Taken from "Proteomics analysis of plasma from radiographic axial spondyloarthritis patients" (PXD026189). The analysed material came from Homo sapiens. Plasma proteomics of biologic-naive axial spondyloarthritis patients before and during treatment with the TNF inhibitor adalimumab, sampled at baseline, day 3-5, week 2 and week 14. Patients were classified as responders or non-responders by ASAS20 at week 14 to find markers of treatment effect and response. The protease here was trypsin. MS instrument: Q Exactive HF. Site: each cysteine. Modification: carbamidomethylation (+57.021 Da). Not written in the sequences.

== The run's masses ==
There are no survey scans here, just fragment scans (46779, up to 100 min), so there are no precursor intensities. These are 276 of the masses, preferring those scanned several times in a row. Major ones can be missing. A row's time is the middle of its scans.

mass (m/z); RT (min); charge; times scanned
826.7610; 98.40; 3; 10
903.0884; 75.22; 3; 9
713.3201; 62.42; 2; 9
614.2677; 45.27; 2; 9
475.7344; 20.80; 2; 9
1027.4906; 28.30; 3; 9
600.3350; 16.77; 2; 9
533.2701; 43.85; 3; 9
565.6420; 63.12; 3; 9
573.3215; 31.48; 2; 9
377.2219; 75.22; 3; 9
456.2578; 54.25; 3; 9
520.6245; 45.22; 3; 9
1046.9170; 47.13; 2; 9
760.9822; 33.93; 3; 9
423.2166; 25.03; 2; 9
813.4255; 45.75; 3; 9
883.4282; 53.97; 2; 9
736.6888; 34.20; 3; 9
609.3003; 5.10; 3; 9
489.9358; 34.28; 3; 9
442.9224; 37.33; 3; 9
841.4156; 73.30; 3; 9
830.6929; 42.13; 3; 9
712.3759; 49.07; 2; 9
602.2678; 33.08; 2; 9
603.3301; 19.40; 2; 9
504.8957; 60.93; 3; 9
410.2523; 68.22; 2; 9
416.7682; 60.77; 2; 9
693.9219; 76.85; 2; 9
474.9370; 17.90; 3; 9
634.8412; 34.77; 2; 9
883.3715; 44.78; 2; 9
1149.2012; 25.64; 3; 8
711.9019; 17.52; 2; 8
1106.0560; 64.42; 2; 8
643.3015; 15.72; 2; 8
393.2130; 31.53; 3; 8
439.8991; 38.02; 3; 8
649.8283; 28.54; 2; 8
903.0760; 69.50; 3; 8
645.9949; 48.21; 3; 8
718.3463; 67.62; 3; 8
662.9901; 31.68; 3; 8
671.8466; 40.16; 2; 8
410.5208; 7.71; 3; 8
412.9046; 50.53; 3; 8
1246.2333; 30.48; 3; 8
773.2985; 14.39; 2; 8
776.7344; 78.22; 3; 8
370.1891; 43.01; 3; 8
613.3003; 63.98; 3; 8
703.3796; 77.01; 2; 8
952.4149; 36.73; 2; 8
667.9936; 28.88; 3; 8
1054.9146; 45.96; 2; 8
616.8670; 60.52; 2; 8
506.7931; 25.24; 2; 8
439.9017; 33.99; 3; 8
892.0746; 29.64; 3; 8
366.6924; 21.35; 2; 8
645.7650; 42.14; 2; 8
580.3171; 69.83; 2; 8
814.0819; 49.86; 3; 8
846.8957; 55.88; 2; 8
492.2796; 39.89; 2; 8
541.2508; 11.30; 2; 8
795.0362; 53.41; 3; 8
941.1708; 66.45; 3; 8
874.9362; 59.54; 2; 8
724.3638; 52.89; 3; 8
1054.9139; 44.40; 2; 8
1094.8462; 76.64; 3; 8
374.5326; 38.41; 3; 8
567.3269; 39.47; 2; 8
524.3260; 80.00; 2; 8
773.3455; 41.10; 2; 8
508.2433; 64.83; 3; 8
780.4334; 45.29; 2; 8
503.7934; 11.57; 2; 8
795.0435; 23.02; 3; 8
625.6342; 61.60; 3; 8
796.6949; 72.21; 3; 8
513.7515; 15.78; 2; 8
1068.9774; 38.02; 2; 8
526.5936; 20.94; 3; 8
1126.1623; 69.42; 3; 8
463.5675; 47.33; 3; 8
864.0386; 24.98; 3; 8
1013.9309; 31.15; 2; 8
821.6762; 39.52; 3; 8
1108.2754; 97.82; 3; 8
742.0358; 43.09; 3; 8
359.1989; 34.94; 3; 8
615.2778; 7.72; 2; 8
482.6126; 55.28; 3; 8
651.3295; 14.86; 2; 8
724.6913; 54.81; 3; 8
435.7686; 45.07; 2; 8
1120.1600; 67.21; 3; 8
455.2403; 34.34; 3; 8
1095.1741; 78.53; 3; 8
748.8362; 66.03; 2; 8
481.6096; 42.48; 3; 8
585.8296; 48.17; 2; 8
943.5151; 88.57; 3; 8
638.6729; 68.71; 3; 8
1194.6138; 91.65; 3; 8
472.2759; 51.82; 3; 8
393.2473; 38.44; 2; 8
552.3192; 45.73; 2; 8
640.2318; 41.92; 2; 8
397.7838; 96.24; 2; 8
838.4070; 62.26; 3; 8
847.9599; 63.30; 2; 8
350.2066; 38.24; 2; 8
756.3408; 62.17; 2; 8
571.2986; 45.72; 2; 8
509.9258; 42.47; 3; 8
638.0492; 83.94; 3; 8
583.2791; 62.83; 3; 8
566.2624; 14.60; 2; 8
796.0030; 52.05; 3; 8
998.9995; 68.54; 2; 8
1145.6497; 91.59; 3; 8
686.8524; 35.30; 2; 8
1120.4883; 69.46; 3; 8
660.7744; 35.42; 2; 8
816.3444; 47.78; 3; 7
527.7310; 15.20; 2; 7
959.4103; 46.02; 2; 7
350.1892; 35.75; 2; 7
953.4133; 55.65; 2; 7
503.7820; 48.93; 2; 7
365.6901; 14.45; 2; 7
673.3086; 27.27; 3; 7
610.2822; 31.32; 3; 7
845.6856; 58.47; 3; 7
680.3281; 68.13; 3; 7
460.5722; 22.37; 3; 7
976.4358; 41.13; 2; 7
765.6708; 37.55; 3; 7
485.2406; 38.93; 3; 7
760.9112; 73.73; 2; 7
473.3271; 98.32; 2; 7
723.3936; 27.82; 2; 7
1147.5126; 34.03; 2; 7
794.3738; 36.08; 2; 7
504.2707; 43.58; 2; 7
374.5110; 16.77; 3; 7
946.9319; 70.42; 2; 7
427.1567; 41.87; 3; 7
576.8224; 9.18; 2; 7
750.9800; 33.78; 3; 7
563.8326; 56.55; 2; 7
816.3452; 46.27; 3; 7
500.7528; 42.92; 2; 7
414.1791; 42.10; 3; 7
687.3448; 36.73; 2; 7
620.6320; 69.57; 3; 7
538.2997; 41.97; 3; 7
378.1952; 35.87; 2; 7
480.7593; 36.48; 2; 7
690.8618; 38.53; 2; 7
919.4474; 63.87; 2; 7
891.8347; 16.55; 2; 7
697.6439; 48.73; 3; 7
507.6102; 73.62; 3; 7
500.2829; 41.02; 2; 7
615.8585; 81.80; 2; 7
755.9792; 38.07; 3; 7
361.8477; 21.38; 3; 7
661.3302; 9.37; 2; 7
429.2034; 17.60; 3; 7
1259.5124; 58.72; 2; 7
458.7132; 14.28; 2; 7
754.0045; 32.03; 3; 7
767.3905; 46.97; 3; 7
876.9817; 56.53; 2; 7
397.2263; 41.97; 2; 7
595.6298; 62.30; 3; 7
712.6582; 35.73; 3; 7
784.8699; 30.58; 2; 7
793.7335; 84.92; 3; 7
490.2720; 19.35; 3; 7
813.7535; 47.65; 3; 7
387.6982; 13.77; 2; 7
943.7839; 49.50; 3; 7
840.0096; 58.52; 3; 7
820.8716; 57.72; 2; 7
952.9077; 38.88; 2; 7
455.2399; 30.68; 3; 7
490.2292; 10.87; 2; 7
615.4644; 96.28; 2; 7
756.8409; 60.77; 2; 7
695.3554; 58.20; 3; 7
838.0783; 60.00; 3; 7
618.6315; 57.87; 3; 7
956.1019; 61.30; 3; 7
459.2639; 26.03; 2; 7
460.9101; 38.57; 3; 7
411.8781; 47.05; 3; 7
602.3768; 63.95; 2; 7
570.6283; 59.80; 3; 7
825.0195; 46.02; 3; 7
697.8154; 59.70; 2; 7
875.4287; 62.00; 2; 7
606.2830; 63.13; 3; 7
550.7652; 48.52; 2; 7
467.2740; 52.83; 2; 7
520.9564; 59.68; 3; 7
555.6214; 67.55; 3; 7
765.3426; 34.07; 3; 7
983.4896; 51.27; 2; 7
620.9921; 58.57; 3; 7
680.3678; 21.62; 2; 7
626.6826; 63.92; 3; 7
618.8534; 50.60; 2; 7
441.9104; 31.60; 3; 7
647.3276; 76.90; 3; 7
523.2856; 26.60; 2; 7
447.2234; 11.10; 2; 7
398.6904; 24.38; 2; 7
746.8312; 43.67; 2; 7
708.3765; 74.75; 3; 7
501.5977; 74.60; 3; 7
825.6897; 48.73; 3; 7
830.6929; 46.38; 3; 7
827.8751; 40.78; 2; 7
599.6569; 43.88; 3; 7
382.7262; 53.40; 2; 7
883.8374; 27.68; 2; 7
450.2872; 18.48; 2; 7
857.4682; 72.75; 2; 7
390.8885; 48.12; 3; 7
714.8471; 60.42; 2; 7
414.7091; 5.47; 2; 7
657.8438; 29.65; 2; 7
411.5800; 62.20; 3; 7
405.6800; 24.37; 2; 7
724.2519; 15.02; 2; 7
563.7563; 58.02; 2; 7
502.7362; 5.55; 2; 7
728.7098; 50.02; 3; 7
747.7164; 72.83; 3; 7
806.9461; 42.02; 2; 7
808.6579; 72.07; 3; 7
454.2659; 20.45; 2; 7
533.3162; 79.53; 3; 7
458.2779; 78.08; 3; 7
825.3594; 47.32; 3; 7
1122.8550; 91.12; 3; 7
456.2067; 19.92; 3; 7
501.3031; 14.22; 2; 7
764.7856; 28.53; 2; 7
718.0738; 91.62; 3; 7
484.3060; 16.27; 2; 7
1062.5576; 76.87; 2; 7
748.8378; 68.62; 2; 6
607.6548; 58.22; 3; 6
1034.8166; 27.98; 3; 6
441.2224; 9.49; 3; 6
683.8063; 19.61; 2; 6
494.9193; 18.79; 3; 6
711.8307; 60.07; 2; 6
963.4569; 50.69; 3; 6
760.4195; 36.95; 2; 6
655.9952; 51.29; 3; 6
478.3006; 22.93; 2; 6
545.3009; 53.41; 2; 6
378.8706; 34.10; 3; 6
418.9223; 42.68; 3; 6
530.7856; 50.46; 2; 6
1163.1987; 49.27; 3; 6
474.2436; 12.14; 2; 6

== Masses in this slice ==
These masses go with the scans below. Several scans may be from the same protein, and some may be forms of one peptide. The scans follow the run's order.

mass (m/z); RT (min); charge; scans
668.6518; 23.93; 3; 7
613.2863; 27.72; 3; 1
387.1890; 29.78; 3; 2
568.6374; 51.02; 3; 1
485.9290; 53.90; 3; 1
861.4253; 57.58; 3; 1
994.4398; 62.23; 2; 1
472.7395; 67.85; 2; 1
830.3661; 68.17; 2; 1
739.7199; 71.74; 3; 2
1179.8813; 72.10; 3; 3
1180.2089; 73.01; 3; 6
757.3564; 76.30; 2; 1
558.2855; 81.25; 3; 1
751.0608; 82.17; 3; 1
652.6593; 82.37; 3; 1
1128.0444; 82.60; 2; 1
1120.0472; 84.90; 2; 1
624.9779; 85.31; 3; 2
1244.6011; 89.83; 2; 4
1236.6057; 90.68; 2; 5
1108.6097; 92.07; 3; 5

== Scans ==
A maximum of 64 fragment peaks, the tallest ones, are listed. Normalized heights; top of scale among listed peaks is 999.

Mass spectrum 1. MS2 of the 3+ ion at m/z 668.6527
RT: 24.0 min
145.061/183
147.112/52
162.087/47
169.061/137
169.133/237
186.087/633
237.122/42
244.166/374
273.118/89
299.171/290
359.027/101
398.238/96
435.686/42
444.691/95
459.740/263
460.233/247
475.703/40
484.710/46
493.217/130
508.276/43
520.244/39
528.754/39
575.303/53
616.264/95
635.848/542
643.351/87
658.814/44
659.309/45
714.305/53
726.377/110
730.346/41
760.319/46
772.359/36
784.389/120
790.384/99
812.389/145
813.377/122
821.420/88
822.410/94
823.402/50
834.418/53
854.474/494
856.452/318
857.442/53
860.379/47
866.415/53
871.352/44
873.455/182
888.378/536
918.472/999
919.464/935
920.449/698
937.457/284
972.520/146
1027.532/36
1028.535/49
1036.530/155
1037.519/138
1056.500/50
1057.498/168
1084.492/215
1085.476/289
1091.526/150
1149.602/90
Explained peaks: 147.112 (y1+ +K); 508.276 (y4+ +M[Oxidation]TL); 822.410 (y7+ +GQ[Deamidated]Q); 919.464 (y8+ +P); 460.233 (y8++); 145.061 (b2+ +SG); 273.118 (b3+ +Q); 760.319 (b7+); 888.378 (b8+ +Q); 444.691 (b8++); 493.217 (b9++ +P); 1084.492 (b10+ +V); 871.352 (b8-NH3+); 435.686 (b8-H2O++); 484.710 (b9-NH3++); 860.379 (a8+); 1056.500 (a10+); 1057.498 (a10+ 13C)
Proposed sequence: SGQSEDRQPVPGQ[Deamidated]QM[Oxidation]TLK with an M+1 precursor (uncertain, 45%); or SGQSEDRQPVPGQQ[Deamidated]M[Oxidation]TLK with an M+1 precursor (uncertain, 45%)
Protein: Complement C3 (C3, P01024)

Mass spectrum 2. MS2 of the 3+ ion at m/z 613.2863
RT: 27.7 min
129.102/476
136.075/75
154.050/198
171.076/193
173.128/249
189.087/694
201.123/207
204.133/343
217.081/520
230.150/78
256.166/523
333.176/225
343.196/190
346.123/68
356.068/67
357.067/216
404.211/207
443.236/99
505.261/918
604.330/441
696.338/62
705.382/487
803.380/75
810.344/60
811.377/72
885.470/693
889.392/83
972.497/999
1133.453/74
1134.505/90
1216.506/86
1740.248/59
Explained peaks: 204.133 (y2+ +GK); 333.176 (y3+ +E); 404.211 (y4+ +A); 505.261 (y5+ +T); 604.330 (y6+ +V); 705.382 (y7+ +T); 696.338 (y13++); 811.377 (y15++ +ET); 217.081 (b2+ +SE); 346.123 (b3+ +E); 1133.453 (b10+); 129.102 (y1-H2O+); 1216.506 (b11-H2O+); 189.087 (a2+); 173.128 (int(TV-CO)); 201.123 (int(TV)); 230.150 (int(TK))
Proposed sequence: SEETKE[Dehydrated]NEGFTVTAEGK (uncertain, 40%); or SEETKENE[Dehydrated]GFTVTAEGK (uncertain, 40%)
The site of the modification is ambiguous.
Protein: Complement C3 (C3, P01024), if the peptide is right

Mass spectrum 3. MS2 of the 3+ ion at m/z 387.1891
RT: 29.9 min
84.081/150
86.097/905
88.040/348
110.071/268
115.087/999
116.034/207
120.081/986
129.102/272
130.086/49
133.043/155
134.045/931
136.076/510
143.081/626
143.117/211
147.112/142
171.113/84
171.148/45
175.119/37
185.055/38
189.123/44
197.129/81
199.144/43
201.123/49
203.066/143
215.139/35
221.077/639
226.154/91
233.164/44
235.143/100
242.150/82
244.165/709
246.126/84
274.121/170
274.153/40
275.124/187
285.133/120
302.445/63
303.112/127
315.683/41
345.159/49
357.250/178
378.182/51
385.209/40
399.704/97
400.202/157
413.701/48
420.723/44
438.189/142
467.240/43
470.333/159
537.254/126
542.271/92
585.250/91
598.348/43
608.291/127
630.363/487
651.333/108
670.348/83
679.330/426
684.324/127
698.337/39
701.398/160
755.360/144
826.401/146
Explained peaks: 134.045 (y1+ +D); 221.077 (y2+ +S); 143.081 (b2+ +AA); 242.150 (b3+ +V); 542.271 (b5+ +YH); 679.330 (b6+ +H); 826.401 (b7+ +F); 413.701 (b7++); 116.034 (y1-H2O+); 203.066 (y2-H2O+); 115.087 (a2+); 651.333 (a6+); 143.117 (int(AV-CO)); 171.113 (int(AV)); 201.123 (int(IS)); 275.124 (int(HH)); 285.133 (int(HF)); 438.189 (int(YHH)); 537.254 (int(VYHH)); 86.097 (L/I immonium); 88.040 (D immonium); 110.071 (H immonium); 120.081 (F immonium); 136.076 (Y immonium)
Proposed sequence: AAVYHHFISD (secure, 99%)
Protein: Complement C3 (C3, P01024)

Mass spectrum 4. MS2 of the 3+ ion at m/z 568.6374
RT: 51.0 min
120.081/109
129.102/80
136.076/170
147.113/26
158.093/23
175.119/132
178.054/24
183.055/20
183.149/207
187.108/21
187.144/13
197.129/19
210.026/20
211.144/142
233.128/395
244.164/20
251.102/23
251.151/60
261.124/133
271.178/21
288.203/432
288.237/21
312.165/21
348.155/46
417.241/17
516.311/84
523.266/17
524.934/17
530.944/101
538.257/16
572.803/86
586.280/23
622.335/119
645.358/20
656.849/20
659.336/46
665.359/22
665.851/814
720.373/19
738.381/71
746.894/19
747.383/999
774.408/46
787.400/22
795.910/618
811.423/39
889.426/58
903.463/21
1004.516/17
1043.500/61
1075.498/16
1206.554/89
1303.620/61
Explained peaks: 175.119 (y1+ +R); 288.203 (y2+ +I); 417.241 (y3+ +E); 516.311 (y4+ +V); 645.358 (y5+ +Q[Deamidated]); 889.426 (y7+ +N[Deamidated]E); 523.266 (y8++ +R); 572.803 (y9++ +V); 622.335 (y10++ +V); 665.851 (y11++ +S); 747.383 (y12++ +Y); 795.910 (y13++ +P); 530.944 (y13+++); 211.144 (b2+ +LP); 158.093 (y1-NH3+); 271.178 (y2-NH3+); 656.849 (y11-H2O++); 738.381 (y12-H2O++); 787.400 (y13-NH3++); 586.280 (b10-NH3++); 183.149 (a2+); 187.108 (int(SV)); 233.128 (int(PY-CO)); 251.102 (int(YS)); 261.124 (int(PY)); 348.155 (int(PYS)); 136.076 (Y immonium)
Proposed sequence: LPYSVVRN[Deamidated]EQ[Deamidated]VEIR (secure, 99%)
Protein: Complement C3 (C3, P01024)

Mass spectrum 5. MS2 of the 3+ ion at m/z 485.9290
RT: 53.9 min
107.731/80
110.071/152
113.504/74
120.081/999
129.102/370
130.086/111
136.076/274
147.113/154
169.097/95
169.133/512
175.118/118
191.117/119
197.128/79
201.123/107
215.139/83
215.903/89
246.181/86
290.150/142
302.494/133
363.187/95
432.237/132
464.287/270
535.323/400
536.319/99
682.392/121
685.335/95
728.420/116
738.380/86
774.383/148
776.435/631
Explained peaks: 147.113 (y1+ +K); 246.181 (y2+ +V); 197.128 (y3++ +F); 464.287 (y4+ +A); 535.323 (y5+ +A); 682.392 (y6+ +F); 432.237 (b3+ +FRQ); 774.383 (b7+); 129.102 (y1-H2O+); 130.086 (y1-NH3+); 685.335 (b6-H2O+); 290.150 (int(AFA)); 120.081 (F immonium)
Proposed sequence: FRQPSSAFAAFVK (secure, 99%)
Protein: Complement C3 (C3, P01024)

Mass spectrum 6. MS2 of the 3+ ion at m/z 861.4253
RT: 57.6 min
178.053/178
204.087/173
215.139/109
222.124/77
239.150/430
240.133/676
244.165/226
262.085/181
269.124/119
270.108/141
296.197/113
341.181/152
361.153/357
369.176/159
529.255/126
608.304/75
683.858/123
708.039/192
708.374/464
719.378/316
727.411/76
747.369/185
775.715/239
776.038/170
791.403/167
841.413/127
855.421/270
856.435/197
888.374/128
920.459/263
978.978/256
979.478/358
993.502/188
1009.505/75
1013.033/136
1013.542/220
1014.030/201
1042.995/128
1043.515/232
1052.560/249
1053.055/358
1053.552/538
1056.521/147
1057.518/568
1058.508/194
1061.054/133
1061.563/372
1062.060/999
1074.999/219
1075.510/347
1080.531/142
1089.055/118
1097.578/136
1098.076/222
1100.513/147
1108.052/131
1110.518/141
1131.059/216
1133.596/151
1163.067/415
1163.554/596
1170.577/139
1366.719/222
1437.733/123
Explained peaks: 791.403 (y7+); 920.459 (y8+ +Q[Deamidated]); 1057.518 (y9+ +H); 529.255 (y9++); 1170.577 (y10+ +I); 1366.719 (y12+ +PV); 683.858 (y12++); 1437.733 (y13+ +A); 719.378 (y13++); 841.413 (y15++ +ED); 979.478 (y17++ +FQ[Deamidated]); 1163.554 (y21++); 776.038 (y21+++); 727.411 (y7-CH4SO+); 239.150 (b2-H2O+); 240.133 (b2-NH3+); 608.304 (b6-NH3+); 1110.518 (b20-H2O++); 855.421 (precursor-H2O+++); 270.108 (int(PDG)); 341.181 (int(KPD)); 369.176 (int(PDGV))
Proposed sequence: QKPDGVFQ[Deamidated]EDAPVIHQ[Deamidated]EM[Oxidation]IGGLR (outside chance, 35%); or QKPDGVFQEDAPVIHQ[Deamidated]EM[Oxidation]IGGLR with an M+1 precursor (outside chance, 30%); or Q[Deamidated]KPDGVFQEDAPVIHQ[Deamidated]EM[Oxidation]IGGLR (outside chance, 20%)
Protein: Complement C3 (C3, P01024)

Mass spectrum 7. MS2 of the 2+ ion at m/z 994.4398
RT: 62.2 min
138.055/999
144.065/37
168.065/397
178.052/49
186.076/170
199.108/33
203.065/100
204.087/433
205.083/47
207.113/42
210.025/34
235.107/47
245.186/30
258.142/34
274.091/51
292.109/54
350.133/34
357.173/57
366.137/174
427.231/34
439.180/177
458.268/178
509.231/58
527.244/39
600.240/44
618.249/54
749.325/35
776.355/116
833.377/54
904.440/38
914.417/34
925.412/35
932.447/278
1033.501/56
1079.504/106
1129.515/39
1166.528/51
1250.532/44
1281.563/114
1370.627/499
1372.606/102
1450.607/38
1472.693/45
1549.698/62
Explained peaks: 205.083 (y2+ +DA); 292.109 (y3+ +S); 439.180 (y4+ +F); 1129.515 (y11+); 1370.627 (y14+ +PGS); 357.173 (b4+); 618.249 (b6+ +CT); 1450.607 (b15+); 1549.698 (b16+ +V); 600.240 (b6-H2O+); 350.133 (int(DYA))
Proposed sequence: ADIGCTPGSGKDYAGVFSDA (probable, 90%)
Protein: Complement C3 (C3, P01024)

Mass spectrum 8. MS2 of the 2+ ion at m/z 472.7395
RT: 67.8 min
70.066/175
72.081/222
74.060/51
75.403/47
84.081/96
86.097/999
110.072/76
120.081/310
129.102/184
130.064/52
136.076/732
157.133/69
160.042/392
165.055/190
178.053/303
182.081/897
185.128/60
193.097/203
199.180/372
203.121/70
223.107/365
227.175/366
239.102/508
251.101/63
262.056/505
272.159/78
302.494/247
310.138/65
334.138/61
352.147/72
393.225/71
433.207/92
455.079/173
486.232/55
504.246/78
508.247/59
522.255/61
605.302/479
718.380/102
Explained peaks: 182.081 (y1+ +Y); 239.102 (y2+ +G); 310.138 (y3+ +A); 251.101 (b2+ +SY); 352.147 (b3+ +T); 522.255 (b5+ +VA); 334.138 (b3-H2O+); 433.207 (b4-H2O+); 504.246 (b5-H2O+); 223.107 (a2+); 157.133 (int(AI-CO)); 185.128 (int(AI)); 272.159 (int(TVA)); 72.081 (V immonium); 74.060 (T immonium); 86.097 (L/I immonium); 136.076 (Y immonium)
Proposed sequence: SYTVAIAGY (secure, 99%)
Protein: Complement C3 (C3, P01024)

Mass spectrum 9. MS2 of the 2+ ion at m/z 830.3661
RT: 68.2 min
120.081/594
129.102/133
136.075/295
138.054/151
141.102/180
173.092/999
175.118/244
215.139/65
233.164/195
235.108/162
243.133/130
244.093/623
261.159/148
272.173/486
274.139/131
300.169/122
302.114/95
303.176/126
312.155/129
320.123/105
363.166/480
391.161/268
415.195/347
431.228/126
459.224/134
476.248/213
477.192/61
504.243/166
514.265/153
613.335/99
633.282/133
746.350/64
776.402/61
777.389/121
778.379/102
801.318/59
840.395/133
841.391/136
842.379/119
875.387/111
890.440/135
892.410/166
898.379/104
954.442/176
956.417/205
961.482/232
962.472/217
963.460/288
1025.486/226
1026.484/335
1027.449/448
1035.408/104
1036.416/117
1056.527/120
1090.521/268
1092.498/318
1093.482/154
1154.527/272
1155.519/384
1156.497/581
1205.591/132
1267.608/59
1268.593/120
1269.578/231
Explained peaks: 175.118 (y1+ +R); 303.176 (y2+ +Q); 841.391 (y6+); 956.417 (y7+ +N[Deamidated]); 1027.449 (y8+ +A); 1156.497 (y9+ +E); 1269.578 (y10+ +L); 244.093 (b3+ +AGD); 391.161 (b4+ +F); 504.243 (b5+ +L); 633.282 (b6+ +E); 514.265 (y4-NH3+); 777.389 (y6-CH4SO+); 892.410 (y7-CH4SO+); 1092.498 (y9-CH4SO+); 363.166 (a4+); 476.248 (a5+); 320.123 (int(GDF)); 120.081 (F immonium); 136.075 (Y immonium)
Proposed sequence: AGDFLEAN[Deamidated]YM[Oxidation]N[Deamidated]LQR (favoured, 75%); or AGDFLEAN[Deamidated]YM[Oxidation]NLQ[Deamidated]R (outside chance, 15%)
The site of the modification is ambiguous.
Protein: Complement C3 (C3, P01024)

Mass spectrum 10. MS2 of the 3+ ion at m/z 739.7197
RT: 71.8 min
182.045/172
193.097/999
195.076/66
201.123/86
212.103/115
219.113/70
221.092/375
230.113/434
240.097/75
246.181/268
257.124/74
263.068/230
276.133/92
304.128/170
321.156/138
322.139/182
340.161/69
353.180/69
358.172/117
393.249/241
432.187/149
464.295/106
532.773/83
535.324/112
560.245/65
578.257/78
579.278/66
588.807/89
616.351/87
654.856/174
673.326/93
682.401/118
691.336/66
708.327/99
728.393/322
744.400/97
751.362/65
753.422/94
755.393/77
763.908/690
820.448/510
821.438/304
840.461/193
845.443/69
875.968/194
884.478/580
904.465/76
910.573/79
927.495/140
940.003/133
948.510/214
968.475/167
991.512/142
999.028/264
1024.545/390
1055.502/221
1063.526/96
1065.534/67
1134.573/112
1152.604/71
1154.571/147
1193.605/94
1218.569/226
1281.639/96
Against scan 5, the neutral mass is about 761.37 Da heavier. Recurring here: scan 5's y2+ and y5+. Moved by the same mass: scan 5's b3+ to 1193.605 (b10+ here).
Explained peaks: 246.181 (y2+ +VK); 393.249 (y3+ +F); 535.324 (y5+ +AA); 753.422 (y7+ +AF); 840.461 (y8+ +S); 927.495 (y9+ +S); 1024.545 (y10+ +P); 1152.604 (y11+ +Q); 654.856 (y12++ +R); 728.393 (y13++ +F); 763.908 (y14++ +A); 820.448 (y15++ +L); 884.478 (y16++ +Q); 948.510 (y17++ +Q); 999.028 (y18++ +T); 221.092 (b2+ +GY); 322.139 (b3+ +T); 578.257 (b5+ +QQ); 691.336 (b6+ +L); 1193.605 (b10+); 755.393 (y14-NH3++); 875.968 (y16-NH3++); 940.003 (y17-NH3++); 304.128 (b3-H2O+); 432.187 (b4-H2O+); 560.245 (b5-H2O+); 673.326 (b6-H2O+); 193.097 (a2+); 212.103 (int(TQ-H2O)); 219.113 (int(AF)); 230.113 (int(TQ)); 257.124 (int(QQ)); 340.161 (int(TQQ-H2O)); 358.172 (int(TQQ))
Proposed sequence: GYTQQLAFRQPSSAFAAFVK (secure, 99%)
Protein: Complement C3 (C3, P01024)

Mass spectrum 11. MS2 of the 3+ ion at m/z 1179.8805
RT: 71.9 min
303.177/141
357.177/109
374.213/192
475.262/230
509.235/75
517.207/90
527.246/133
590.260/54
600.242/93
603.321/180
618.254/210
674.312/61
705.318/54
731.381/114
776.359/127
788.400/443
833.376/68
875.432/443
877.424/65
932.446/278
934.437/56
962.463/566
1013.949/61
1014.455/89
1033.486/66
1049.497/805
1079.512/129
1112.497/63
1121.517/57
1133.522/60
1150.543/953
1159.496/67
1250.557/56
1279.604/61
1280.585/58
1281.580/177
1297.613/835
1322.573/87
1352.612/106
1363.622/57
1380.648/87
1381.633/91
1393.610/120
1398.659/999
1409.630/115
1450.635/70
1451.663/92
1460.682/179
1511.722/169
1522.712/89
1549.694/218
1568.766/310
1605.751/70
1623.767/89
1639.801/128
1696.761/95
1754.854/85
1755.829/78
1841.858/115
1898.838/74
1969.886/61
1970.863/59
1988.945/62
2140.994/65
Against scan 7, the neutral mass is about 1549.75 Da heavier. Recurring here: that scan's b4+, b6+, b15+ and b16+. Moved by the same mass: that scan's y3+ to 1841.858 (y18+ here), y4+ to 1988.945 (y19+ here).
Explained peaks: 303.177 (y2+ +QR); 374.213 (y3+ +A); 475.262 (y4+ +T); 603.321 (y5+ +Q); 731.381 (y6+ +Q); 788.400 (y7+ +G); 875.432 (y8+ +S); 962.463 (y9+ +S); 1049.497 (y10+ +S); 1150.543 (y11+ +T); 1297.613 (y12+ +F); 1398.659 (y13+ +T); 1568.766 (y15+ +GL); 1639.801 (y16+ +A); 1841.858 (y18+ +SD); 1988.945 (y19+ +F); 1460.682 (y29++); 357.177 (b4+); 517.207 (b5+ +C); 618.254 (b6+ +T); 1159.496 (b12+); 1322.573 (b13+ +Y); 1393.610 (b14+ +A); 1450.635 (b15+ +G); 1549.694 (b16+ +V); 1696.761 (b17+ +F); 1898.838 (b19+ +SD); 1013.949 (b21++ +AG); 1133.522 (y11-NH3+); 1279.604 (y12-H2O+); 1280.585 (y12-NH3+); 1380.648 (y13-H2O+); 1381.633 (y13-NH3+); 600.242 (b6-H2O+); 1112.497 (b23-NH3++); 590.260 (a6+); 1014.455 (b21++ 13C)
Proposed sequence: ADIGCTPGSGKDYAGVFSDAGLTFTSSSGQQTAQR (secure, 99%)
Protein: Complement C3 (C3, P01024)

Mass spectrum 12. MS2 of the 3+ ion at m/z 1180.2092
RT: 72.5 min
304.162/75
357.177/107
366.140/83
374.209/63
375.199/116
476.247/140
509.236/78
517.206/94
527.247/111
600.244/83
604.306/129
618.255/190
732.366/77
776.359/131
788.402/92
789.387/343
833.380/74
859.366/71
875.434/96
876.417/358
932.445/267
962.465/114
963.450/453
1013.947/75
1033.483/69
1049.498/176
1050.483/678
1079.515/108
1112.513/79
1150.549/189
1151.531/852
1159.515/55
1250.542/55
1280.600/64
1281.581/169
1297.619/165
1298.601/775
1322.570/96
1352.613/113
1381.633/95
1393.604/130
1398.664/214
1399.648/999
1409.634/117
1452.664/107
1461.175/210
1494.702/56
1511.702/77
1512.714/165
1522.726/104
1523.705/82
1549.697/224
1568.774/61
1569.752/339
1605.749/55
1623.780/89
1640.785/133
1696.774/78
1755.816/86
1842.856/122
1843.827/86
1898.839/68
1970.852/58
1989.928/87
Against scan 11, this peptide measures about 0.99 Da heavier. Shared peaks include scan 11's b6+, b12+, b13+, b14+, b16+, b17+, b19+ and b21++. Moved by the same mass: scan 11's y2+ to 304.162, y3+ to 375.199, y4+ to 476.247, y5+ to 604.306, y6+ to 732.366.
Explained peaks: 304.162 (y2+ +Q[Deamidated]R); 375.199 (y3+ +A); 476.247 (y4+ +T); 604.306 (y5+ +Q); 732.366 (y6+ +Q); 789.387 (y7+ +G); 876.417 (y8+ +S); 963.450 (y9+ +S); 1050.483 (y10+ +S); 1151.531 (y11+ +T); 1298.601 (y12+ +F); 1399.648 (y13+ +T); 1569.752 (y15+ +GL); 1640.785 (y16+ +A); 1755.816 (y17+ +D); 1842.856 (y18+ +S); 1989.928 (y19+ +F); 1461.175 (y29++); 1511.702 (y30++ +T); 357.177 (b4+); 517.206 (b5+ +C); 618.255 (b6+ +T); 859.366 (b9+ +PGS); 1159.515 (b12+ +GKD); 1322.570 (b13+ +Y); 1393.604 (b14+ +A); 1549.697 (b16+ +GV); 1696.774 (b17+ +F); 1898.839 (b19+ +SD); 1013.947 (b21++ +AG); 1280.600 (y12-H2O+); 1281.581 (y12-NH3+); 1381.633 (y13-H2O+); 1452.664 (y29-NH3++); 600.244 (b6-H2O+)
Proposed sequence: ADIGCTPGSGKDYAGVFSDAGLTFTSSSGQQTAQ[Deamidated]R (secure, 98%)
Protein: Complement C3 (C3, P01024)

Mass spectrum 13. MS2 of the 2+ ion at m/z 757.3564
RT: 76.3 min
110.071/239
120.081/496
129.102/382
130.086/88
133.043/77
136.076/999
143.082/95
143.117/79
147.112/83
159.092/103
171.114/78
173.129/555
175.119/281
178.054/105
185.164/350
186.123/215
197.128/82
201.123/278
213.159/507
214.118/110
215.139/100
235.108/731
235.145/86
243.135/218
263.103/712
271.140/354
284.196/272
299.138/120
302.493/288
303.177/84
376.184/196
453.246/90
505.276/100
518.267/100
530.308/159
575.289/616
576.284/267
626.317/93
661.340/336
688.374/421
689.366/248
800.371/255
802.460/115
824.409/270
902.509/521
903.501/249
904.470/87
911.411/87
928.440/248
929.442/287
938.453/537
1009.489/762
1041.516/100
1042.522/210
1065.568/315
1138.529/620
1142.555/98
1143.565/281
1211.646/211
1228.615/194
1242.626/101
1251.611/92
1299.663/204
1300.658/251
Explained peaks: 175.119 (y1+ +R); 303.177 (y2+ +Q); 530.308 (y4+ +NL); 661.340 (y5+ +M); 824.409 (y6+ +Y); 938.453 (y7+ +N); 1009.489 (y8+ +A); 1138.529 (y9+ +E); 1251.611 (y10+ +L); 626.317 (y10++); 263.103 (b2+ +DF); 376.184 (b3+ +L); 235.108 (a2+); 120.081 (F immonium); 136.076 (Y immonium)
Proposed sequence: DFLEANYMNLQR (secure, 99%)
Protein: Complement C3 (C3, P01024)

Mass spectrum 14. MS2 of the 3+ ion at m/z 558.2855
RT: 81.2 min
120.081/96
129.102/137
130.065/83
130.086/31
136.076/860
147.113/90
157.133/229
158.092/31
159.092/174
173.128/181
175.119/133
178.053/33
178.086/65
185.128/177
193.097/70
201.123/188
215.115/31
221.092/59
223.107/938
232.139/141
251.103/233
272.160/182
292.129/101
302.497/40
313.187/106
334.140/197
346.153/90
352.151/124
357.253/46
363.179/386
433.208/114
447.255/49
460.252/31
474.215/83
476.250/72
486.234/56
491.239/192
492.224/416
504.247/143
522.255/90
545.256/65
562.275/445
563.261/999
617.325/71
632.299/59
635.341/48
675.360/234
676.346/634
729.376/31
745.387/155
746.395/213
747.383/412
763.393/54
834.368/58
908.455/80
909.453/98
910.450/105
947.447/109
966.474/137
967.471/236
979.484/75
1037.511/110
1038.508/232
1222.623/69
Compared with scan 8, this peptide measures about 728.37 Da heavier. Recurring here: scan 8's b2+, b3+ and b5+. Moved by the same mass: that scan's y1+ to 910.450 (y8+ here), y2+ to 967.471 (y9+ here), y3+ to 1038.508 (y10+ here).
Explained peaks: 175.119 (y1+ +R); 232.139 (y2+ +G); 363.179 (y3+ +M); 492.224 (y4+ +Q[Deamidated]); 563.261 (y5+ +A); 676.346 (y6+ +L); 747.383 (y7+ +A); 910.450 (y8+ +Y); 967.471 (y9+ +G); 1038.508 (y10+ +A); 1222.623 (y12+ +AI); 251.103 (b2+ +SY); 352.151 (b3+ +T); 522.255 (b5+ +VA); 635.341 (b6+ +I); 763.393 (b8+ +AG); 158.092 (y1-NH3+); 215.115 (y2-NH3+); 346.153 (y3-NH3+); 474.215 (y4-H2O+); 334.140 (b3-H2O+); 433.208 (b4-H2O+); 504.247 (b5-H2O+); 617.325 (b6-H2O+); 745.387 (b8-H2O+); 908.455 (b9-H2O+); 979.484 (b10-H2O+); 223.107 (a2+); 157.133 (int(AI-CO)); 173.128 (int(TV-CO)); 185.128 (int(AI)); 193.097 (int(GY-CO)); 201.123 (int(TV)); 221.092 (int(GY)); 272.160 (int(TVA)); 292.129 (int(AGY)); 313.187 (int(AIAG)); 136.076 (Y immonium)
Proposed sequence: SYTVAIAGYALAQ[Deamidated]MGR (probable, 95%)
Protein: Complement C3 (C3, P01024)

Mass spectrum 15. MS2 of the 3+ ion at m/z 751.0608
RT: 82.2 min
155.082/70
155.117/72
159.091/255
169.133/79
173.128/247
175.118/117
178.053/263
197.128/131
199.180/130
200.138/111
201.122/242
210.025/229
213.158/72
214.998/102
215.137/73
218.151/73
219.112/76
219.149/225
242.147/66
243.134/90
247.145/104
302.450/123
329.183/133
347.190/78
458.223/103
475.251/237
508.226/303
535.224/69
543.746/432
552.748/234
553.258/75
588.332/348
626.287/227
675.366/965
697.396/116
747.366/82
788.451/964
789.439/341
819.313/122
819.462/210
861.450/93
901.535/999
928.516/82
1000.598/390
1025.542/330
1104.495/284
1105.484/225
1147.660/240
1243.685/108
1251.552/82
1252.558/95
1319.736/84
Explained peaks: 218.151 (y2+ +AK); 347.190 (y3+ +E); 475.251 (y4+ +Q); 588.332 (y5+ +L); 675.366 (y6+ +S); 788.451 (y7+ +I); 901.535 (y8+ +L); 1000.598 (y9+ +V); 1147.660 (y10+ +F); 1319.736 (y12+ +TA); 1104.495 (b10+); 552.748 (b10++); 1251.552 (b11+ +F); 626.287 (b11++); 200.138 (y2-H2O+); 201.122 (y2-NH3+); 329.183 (y3-H2O+); 458.223 (y4-NH3+); 508.226 (b9-H2O++); 543.746 (b10-H2O++); 197.128 (int(LT-H2O)); 213.158 (int(VL)); 215.137 (int(LT)); 219.112 (int(AF)); 219.149 (int(FV-CO)); 242.147 (int(LQ)); 247.145 (int(FV)); 1252.558 (b11+ 13C)
Proposed sequence: NNEKDM[Oxidation]ALTAFVLISLQEAK (secure, 99%)
Protein: Complement C3 (C3, P01024)

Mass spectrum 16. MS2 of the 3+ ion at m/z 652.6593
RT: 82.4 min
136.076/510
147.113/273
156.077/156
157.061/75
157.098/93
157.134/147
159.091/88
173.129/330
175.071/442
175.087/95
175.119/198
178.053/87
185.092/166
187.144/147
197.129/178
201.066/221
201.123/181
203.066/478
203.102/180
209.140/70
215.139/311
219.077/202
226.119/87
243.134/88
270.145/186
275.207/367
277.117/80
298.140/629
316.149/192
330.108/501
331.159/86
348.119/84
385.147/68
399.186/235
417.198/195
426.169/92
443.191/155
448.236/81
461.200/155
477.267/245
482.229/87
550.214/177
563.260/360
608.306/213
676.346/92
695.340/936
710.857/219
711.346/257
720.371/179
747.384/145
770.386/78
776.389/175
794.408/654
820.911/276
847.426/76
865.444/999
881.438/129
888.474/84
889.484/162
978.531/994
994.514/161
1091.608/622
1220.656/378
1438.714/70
Explained peaks: 147.113 (y1+ +K); 275.207 (y2+ +K); 477.267 (y4+ +SD); 608.306 (y5+ +M); 695.340 (y6+ +S); 794.408 (y7+ +V); 865.444 (y8+ +A); 978.531 (y9+ +L); 1091.608 (y10+ +I); 1220.656 (y11+ +E); 1438.714 (y12+ +W[Dioxidation]); 770.386 (y13++ +T); 820.911 (y14++ +T); 203.066 (b2+ +DS); 316.149 (b3+ +I); 417.198 (b4+ +T); 776.389 (y7-H2O+); 847.426 (y8-H2O+); 710.857 (y12-H2O++); 711.346 (y12-NH3++); 298.140 (b3-H2O+); 399.186 (b4-H2O+); 175.071 (a2+); 173.129 (int(SI-CO)); 185.092 (int(TT-H2O)); 187.144 (int(IT-CO)); 197.129 (int(IT-H2O)); 201.123 (int(SI)); 203.102 (int(TT)); 215.139 (int(IT)); 243.134 (int(EI)); 330.108 (int(W[Dioxidation]E-H2O)); 331.159 (int(SDK)); 348.119 (int(W[Dioxidation]E)); 443.191 (int(W[Dioxidation]EI-H2O)); 461.200 (int(W[Dioxidation]EI)); 550.214 (int(TTW[Dioxidation]E)); 159.091 (W immonium)
Proposed sequence: DSITTW[Dioxidation]EILAVSMSDKK (probable, 90%)
Protein: Complement C3 (C3, P01024)

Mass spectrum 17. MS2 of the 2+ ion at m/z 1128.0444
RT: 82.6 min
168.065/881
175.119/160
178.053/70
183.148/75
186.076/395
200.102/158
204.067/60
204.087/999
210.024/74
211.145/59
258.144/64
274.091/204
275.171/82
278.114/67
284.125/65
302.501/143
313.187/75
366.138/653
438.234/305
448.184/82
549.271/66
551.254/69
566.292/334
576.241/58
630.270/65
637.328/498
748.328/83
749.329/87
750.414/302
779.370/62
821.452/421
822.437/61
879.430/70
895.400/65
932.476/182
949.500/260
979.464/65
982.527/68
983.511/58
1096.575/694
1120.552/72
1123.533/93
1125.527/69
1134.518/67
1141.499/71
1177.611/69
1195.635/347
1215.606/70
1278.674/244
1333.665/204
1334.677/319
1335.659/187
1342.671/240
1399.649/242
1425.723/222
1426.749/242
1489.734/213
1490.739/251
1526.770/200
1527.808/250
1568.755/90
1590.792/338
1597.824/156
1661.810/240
Explained peaks: 275.171 (y2+ +QK); 438.234 (y3+ +Y); 566.292 (y4+ +Q); 637.328 (y5+ +A); 750.414 (y6+ +L); 821.452 (y7+ +A); 949.500 (y8+ +Q); 1096.575 (y9+ +F); 1195.635 (y10+ +V); 1342.671 (y11+ +M[Oxidation]); 1489.734 (y12+ +F); 1590.792 (y13+ +T); 1661.810 (y14+ +A); 278.114 (b3+ +GYG); 258.144 (y2-NH3+); 549.271 (y4-NH3+); 932.476 (y8-NH3+); 1278.674 (y11-CH4SO+); 1597.824 (y14-CH4SO+); 448.184 (b5-H2O+); 576.241 (b6-H2O+); 748.328 (b8-H2O+); 895.400 (b9-H2O+); 1141.499 (b11-H2O+); 313.187 (int(QAL)); 1490.739 (y12+ 13C)
Proposed sequence: GYGSTQATFM[Oxidation]VFQALAQYQK (secure, 99%)
Protein: Complement C3 (C3, P01024)

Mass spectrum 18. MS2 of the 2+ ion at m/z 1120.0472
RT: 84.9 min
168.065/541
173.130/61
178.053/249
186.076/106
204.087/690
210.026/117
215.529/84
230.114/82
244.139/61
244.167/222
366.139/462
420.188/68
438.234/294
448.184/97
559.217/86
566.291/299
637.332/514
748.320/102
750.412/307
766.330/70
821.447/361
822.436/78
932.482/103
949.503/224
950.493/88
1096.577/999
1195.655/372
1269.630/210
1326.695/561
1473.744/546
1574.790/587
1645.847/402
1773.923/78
Relative to scan 17, the neutral mass is about 15.99 Da lighter. The peaks in common include that scan's y3+, y4+, y5+, y6+, y7+, y8+, y9+ and y10+. Shifted by that mass: scan 17's y11+ to 1326.695, y12+ to 1473.744, y13+ to 1574.790, y14+ to 1645.847.
Explained peaks: 438.234 (y3+ +YQK); 566.291 (y4+ +Q); 637.332 (y5+ +A); 750.412 (y6+ +L); 821.447 (y7+ +A); 949.503 (y8+ +Q); 1096.577 (y9+ +F); 1195.655 (y10+ +V); 1326.695 (y11+ +M); 1473.744 (y12+ +F); 1574.790 (y13+ +T); 1645.847 (y14+ +A); 1773.923 (y15+ +Q); 766.330 (b8+); 932.482 (y8-NH3+); 448.184 (b5-H2O+); 748.320 (b8-H2O+); 230.114 (int(TQ)); 420.188 (int(QYQ))
Proposed sequence: GYGSTQATFMVFQALAQYQK (secure, 99%)
Protein: Complement C3 (C3, P01024)

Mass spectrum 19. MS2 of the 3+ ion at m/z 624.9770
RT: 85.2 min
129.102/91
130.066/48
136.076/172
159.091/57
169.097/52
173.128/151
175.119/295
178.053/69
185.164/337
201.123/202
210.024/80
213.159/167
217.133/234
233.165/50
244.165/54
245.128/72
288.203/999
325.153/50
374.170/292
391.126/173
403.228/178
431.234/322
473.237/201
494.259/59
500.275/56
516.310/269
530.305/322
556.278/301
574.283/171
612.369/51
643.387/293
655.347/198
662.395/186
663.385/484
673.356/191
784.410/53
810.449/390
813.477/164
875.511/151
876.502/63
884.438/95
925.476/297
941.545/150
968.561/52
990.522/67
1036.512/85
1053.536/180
Explained peaks: 175.119 (y1+ +R); 288.203 (y2+ +L); 403.228 (y3+ +D); 516.310 (y4+ +I); 663.385 (y5+ +F); 810.449 (y6+ +F); 925.476 (y7+ +D); 1053.536 (y8+ +Q); 245.128 (b2+ +PF); 374.170 (b3+ +E); 473.237 (b4+ +V); 574.283 (b5+ +T); 673.356 (b6+ +V); 1036.512 (y8-NH3+); 556.278 (b5-H2O+); 655.347 (b6-H2O+); 217.133 (a2+); 173.128 (int(VT-CO)); 201.123 (int(VT)); 391.126 (int(M[Oxidation]QD))
Proposed sequence: PFEVTVM[Oxidation]QDFFIDLR (secure, 99%)
Protein: Complement C3 (C3, P01024)

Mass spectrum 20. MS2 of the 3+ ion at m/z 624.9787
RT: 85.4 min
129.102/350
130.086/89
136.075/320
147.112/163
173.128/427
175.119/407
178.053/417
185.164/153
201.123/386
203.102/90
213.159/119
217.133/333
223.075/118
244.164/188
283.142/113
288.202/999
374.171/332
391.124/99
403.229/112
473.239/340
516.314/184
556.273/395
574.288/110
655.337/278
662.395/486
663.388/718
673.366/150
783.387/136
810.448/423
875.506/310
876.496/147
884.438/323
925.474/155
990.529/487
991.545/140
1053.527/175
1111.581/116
Same precursor as scan 19 and at about the same time. Shared peaks include that scan's y1+, y2+, y3+, y4+, y5+, y6+, y7+ and y8+.
Explained peaks: 175.119 (y1+ +R); 288.202 (y2+ +L); 403.229 (y3+ +D); 516.314 (y4+ +I); 663.388 (y5+ +F); 810.448 (y6+ +F); 925.474 (y7+ +D); 1053.527 (y8+ +Q); 374.171 (b3+ +PFE); 473.239 (b4+ +V); 574.288 (b5+ +T); 673.366 (b6+ +V); 556.273 (b5-H2O+); 655.337 (b6-H2O+); 217.133 (a2+); 173.128 (int(VT-CO)); 201.123 (int(VT))
Proposed sequence: PFEVTVM[Oxidation]QDFFIDLR (secure, 99%)
Protein: Complement C3 (C3, P01024)

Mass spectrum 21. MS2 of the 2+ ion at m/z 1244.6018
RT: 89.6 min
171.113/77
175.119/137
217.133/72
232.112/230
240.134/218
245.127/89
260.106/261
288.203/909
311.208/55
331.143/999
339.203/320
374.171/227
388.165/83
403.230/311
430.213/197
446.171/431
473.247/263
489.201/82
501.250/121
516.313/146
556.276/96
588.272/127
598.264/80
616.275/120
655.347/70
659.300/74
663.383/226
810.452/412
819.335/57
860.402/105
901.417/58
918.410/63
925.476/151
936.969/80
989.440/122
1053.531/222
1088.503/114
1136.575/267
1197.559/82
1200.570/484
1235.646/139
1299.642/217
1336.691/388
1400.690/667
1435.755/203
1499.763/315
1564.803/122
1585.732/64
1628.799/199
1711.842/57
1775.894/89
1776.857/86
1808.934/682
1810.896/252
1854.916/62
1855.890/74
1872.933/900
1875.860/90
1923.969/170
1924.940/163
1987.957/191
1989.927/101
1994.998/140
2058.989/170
Against scan 20, this peptide measures about 615.27 Da heavier. The peaks in common include scan 20's y1+, y2+, y3+, y4+, y5+, y6+, y7+ and y8+. Shifted by that mass: that scan's b3+ to 989.440 (b9+ here), b4+ to 1088.503 (b10+ here).
Explained peaks: 175.119 (y1+ +R); 288.203 (y2+ +L); 403.230 (y3+ +D); 516.313 (y4+ +I); 663.383 (y5+ +F); 810.452 (y6+ +F); 925.476 (y7+ +D); 1053.531 (y8+ +Q); 1200.570 (y9+ +M[Oxidation]); 1299.642 (y10+ +V); 1400.690 (y11+ +T); 1499.763 (y12+ +V); 1628.799 (y13+ +E); 1872.933 (y15+ +PF); 936.969 (y15++); 1987.957 (y16+ +D); 2058.989 (y17+ +A); 171.113 (b2+ +GI); 331.143 (b3+ +C); 430.213 (b4+ +V); 501.250 (b5+ +A); 616.275 (b6+ +D); 860.402 (b8+ +PF); 989.440 (b9+ +E); 1088.503 (b10+ +V); 1136.575 (y9-CH4SO+); 1235.646 (y10-CH4SO+); 1336.691 (y11-CH4SO+); 1435.755 (y12-CH4SO+); 1564.803 (y13-CH4SO+); 1808.934 (y15-CH4SO+); 1854.916 (y15-H2O+); 1855.890 (y15-NH3+); 1994.998 (y17-CH4SO+); 598.264 (b6-H2O+); 217.133 (int(PF-CO)); 232.112 (int(CV-CO)); 245.127 (int(PF)); 260.106 (int(CV)); 374.171 (int(PFE)); 446.171 (int(CVAD)); 489.201 (int(DPFE))
Proposed sequence: GICVADPFEVTVM[Oxidation]QDFFIDLR (secure, 99%)
Protein: Complement C3 (C3, P01024)

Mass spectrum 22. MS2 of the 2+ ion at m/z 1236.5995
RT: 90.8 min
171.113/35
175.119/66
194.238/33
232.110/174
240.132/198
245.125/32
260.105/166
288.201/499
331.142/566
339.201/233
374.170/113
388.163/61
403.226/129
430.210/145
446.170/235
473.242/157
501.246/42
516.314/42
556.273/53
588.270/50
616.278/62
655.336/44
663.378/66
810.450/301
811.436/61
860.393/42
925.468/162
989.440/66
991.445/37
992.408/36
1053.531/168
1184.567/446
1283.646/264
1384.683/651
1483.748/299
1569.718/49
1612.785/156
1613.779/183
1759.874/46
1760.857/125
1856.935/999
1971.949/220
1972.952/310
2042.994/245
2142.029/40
Against scan 21, the neutral mass is about 16.00 Da lighter. The peaks in common include that scan's y1+, y2+, y3+, y4+, y5+, y6+, y7+ and y8+. Moved by the same mass: that scan's y9+ to 1184.567, y10+ to 1283.646, y11+ to 1384.683, y12+ to 1483.748, y13+ to 1612.785.
Explained peaks: 175.119 (y1+ +R); 288.201 (y2+ +L); 403.226 (y3+ +D); 516.314 (y4+ +I); 663.378 (y5+ +F); 810.450 (y6+ +F); 925.468 (y7+ +D); 1053.531 (y8+ +Q); 1184.567 (y9+ +M); 1283.646 (y10+ +V); 1384.683 (y11+ +T); 1483.748 (y12+ +V); 1612.785 (y13+ +E); 1759.874 (y14+ +F); 1856.935 (y15+ +P); 1971.949 (y16+ +D); 2042.994 (y17+ +A); 2142.029 (y18+ +V); 171.113 (b2+ +GI); 331.142 (b3+ +C); 430.210 (b4+ +V); 501.246 (b5+ +A); 616.278 (b6+ +D); 860.393 (b8+ +PF); 989.440 (b9+ +E); 232.110 (int(CV-CO)); 245.125 (int(PF)); 260.105 (int(CV)); 374.170 (int(PFE)); 446.170 (int(CVAD)); 1613.779 (y13+ 13C); 1972.952 (y16+ 13C)
Proposed sequence: GICVADPFEVTVMQDFFIDLR (secure, 99%)
Protein: Complement C3 (C3, P01024)

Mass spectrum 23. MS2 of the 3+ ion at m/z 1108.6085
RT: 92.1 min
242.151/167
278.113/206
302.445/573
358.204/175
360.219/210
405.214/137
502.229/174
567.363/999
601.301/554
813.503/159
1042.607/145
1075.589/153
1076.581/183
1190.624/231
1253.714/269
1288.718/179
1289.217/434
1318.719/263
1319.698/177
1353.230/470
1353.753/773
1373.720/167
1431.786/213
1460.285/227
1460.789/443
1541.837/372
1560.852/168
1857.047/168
Explained peaks: 567.363 (y5+); 813.503 (y7+ +FV); 1075.589 (y9+ +FD); 1190.624 (y10+ +D); 1318.719 (y11+ +K); 1431.786 (y12+ +L); 1560.852 (y13+ +Q[Deamidated]); 1042.607 (y18++); 1253.714 (y22++); 1289.217 (y23++ +A); 1353.753 (y24++ +E); 1460.285 (y26++ +NV); 1541.837 (y27++ +Y); 242.151 (b2+ +QL); 405.214 (b3+ +Y); 502.229 (b4-NH3+); 601.301 (b5-NH3+); 278.113 (int(YN)); 1460.789 (y26++ 13C)
Proposed sequence: QLYNVEATSYALLALLQ[Deamidated]LKDFDFVPPVVR (probable, 85%)
Protein: Complement C3 (C3, P01024)

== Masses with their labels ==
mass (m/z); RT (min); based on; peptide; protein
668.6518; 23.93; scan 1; SGQSEDRQPVPGQ[Deamidated]QM[Oxidation]TLK with an M+1 precursor (uncertain); C3
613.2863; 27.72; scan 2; SEETKE[Dehydrated]NEGFTVTAEGK (only a guess); C3, if the peptide is right
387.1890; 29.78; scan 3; AAVYHHFISD; C3
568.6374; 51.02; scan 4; LPYSVVRN[Deamidated]EQ[Deamidated]VEIR; C3
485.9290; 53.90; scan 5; FRQPSSAFAAFVK; C3
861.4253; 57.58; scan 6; QKPDGVFQ[Deamidated]EDAPVIHQ[Deamidated]EM[Oxidation]IGGLR (modification uncertain); C3
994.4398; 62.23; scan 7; ADIGCTPGSGKDYAGVFSDA; C3
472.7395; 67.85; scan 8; SYTVAIAGY; C3
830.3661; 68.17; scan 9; AGDFLEAN[Deamidated]YM[Oxidation]N[Deamidated]LQR (site uncertain); C3
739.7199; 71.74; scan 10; GYTQQLAFRQPSSAFAAFVK; C3
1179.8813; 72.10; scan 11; ADIGCTPGSGKDYAGVFSDAGLTFTSSSGQQTAQR; C3
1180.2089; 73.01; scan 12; ADIGCTPGSGKDYAGVFSDAGLTFTSSSGQQTAQ[Deamidated]R; C3
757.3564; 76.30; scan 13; DFLEANYMNLQR; C3
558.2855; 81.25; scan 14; SYTVAIAGYALAQ[Deamidated]MGR; C3
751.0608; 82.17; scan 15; NNEKDM[Oxidation]ALTAFVLISLQEAK; C3
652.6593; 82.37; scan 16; DSITTW[Dioxidation]EILAVSMSDKK; C3
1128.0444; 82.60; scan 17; GYGSTQATFM[Oxidation]VFQALAQYQK; C3
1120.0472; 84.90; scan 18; GYGSTQATFMVFQALAQYQK; C3
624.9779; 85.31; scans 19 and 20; PFEVTVM[Oxidation]QDFFIDLR; C3
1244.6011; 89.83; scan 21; GICVADPFEVTVM[Oxidation]QDFFIDLR; C3
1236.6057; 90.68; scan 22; GICVADPFEVTVMQDFFIDLR; C3
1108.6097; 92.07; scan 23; QLYNVEATSYALLALLQ[Deamidated]LKDFDFVPPVVR; C3

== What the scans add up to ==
- Scans 1, 3, 4, 5, 6, 7, 8, 9, 10, 11, 12, 13, 14, 15, 16, 17, 18, 19, 20, 21, 22 and 23: 18 peptides of Complement C3 (C3, P01024). These scans cover residues 567-584, 623-657, 797-848, 914-923, 1052-1071, 1112-1134, 1136-1155, 1172-1201, 1226-1254 and 1265-1284 of its 1663 residues. Scan 2 may belong here too.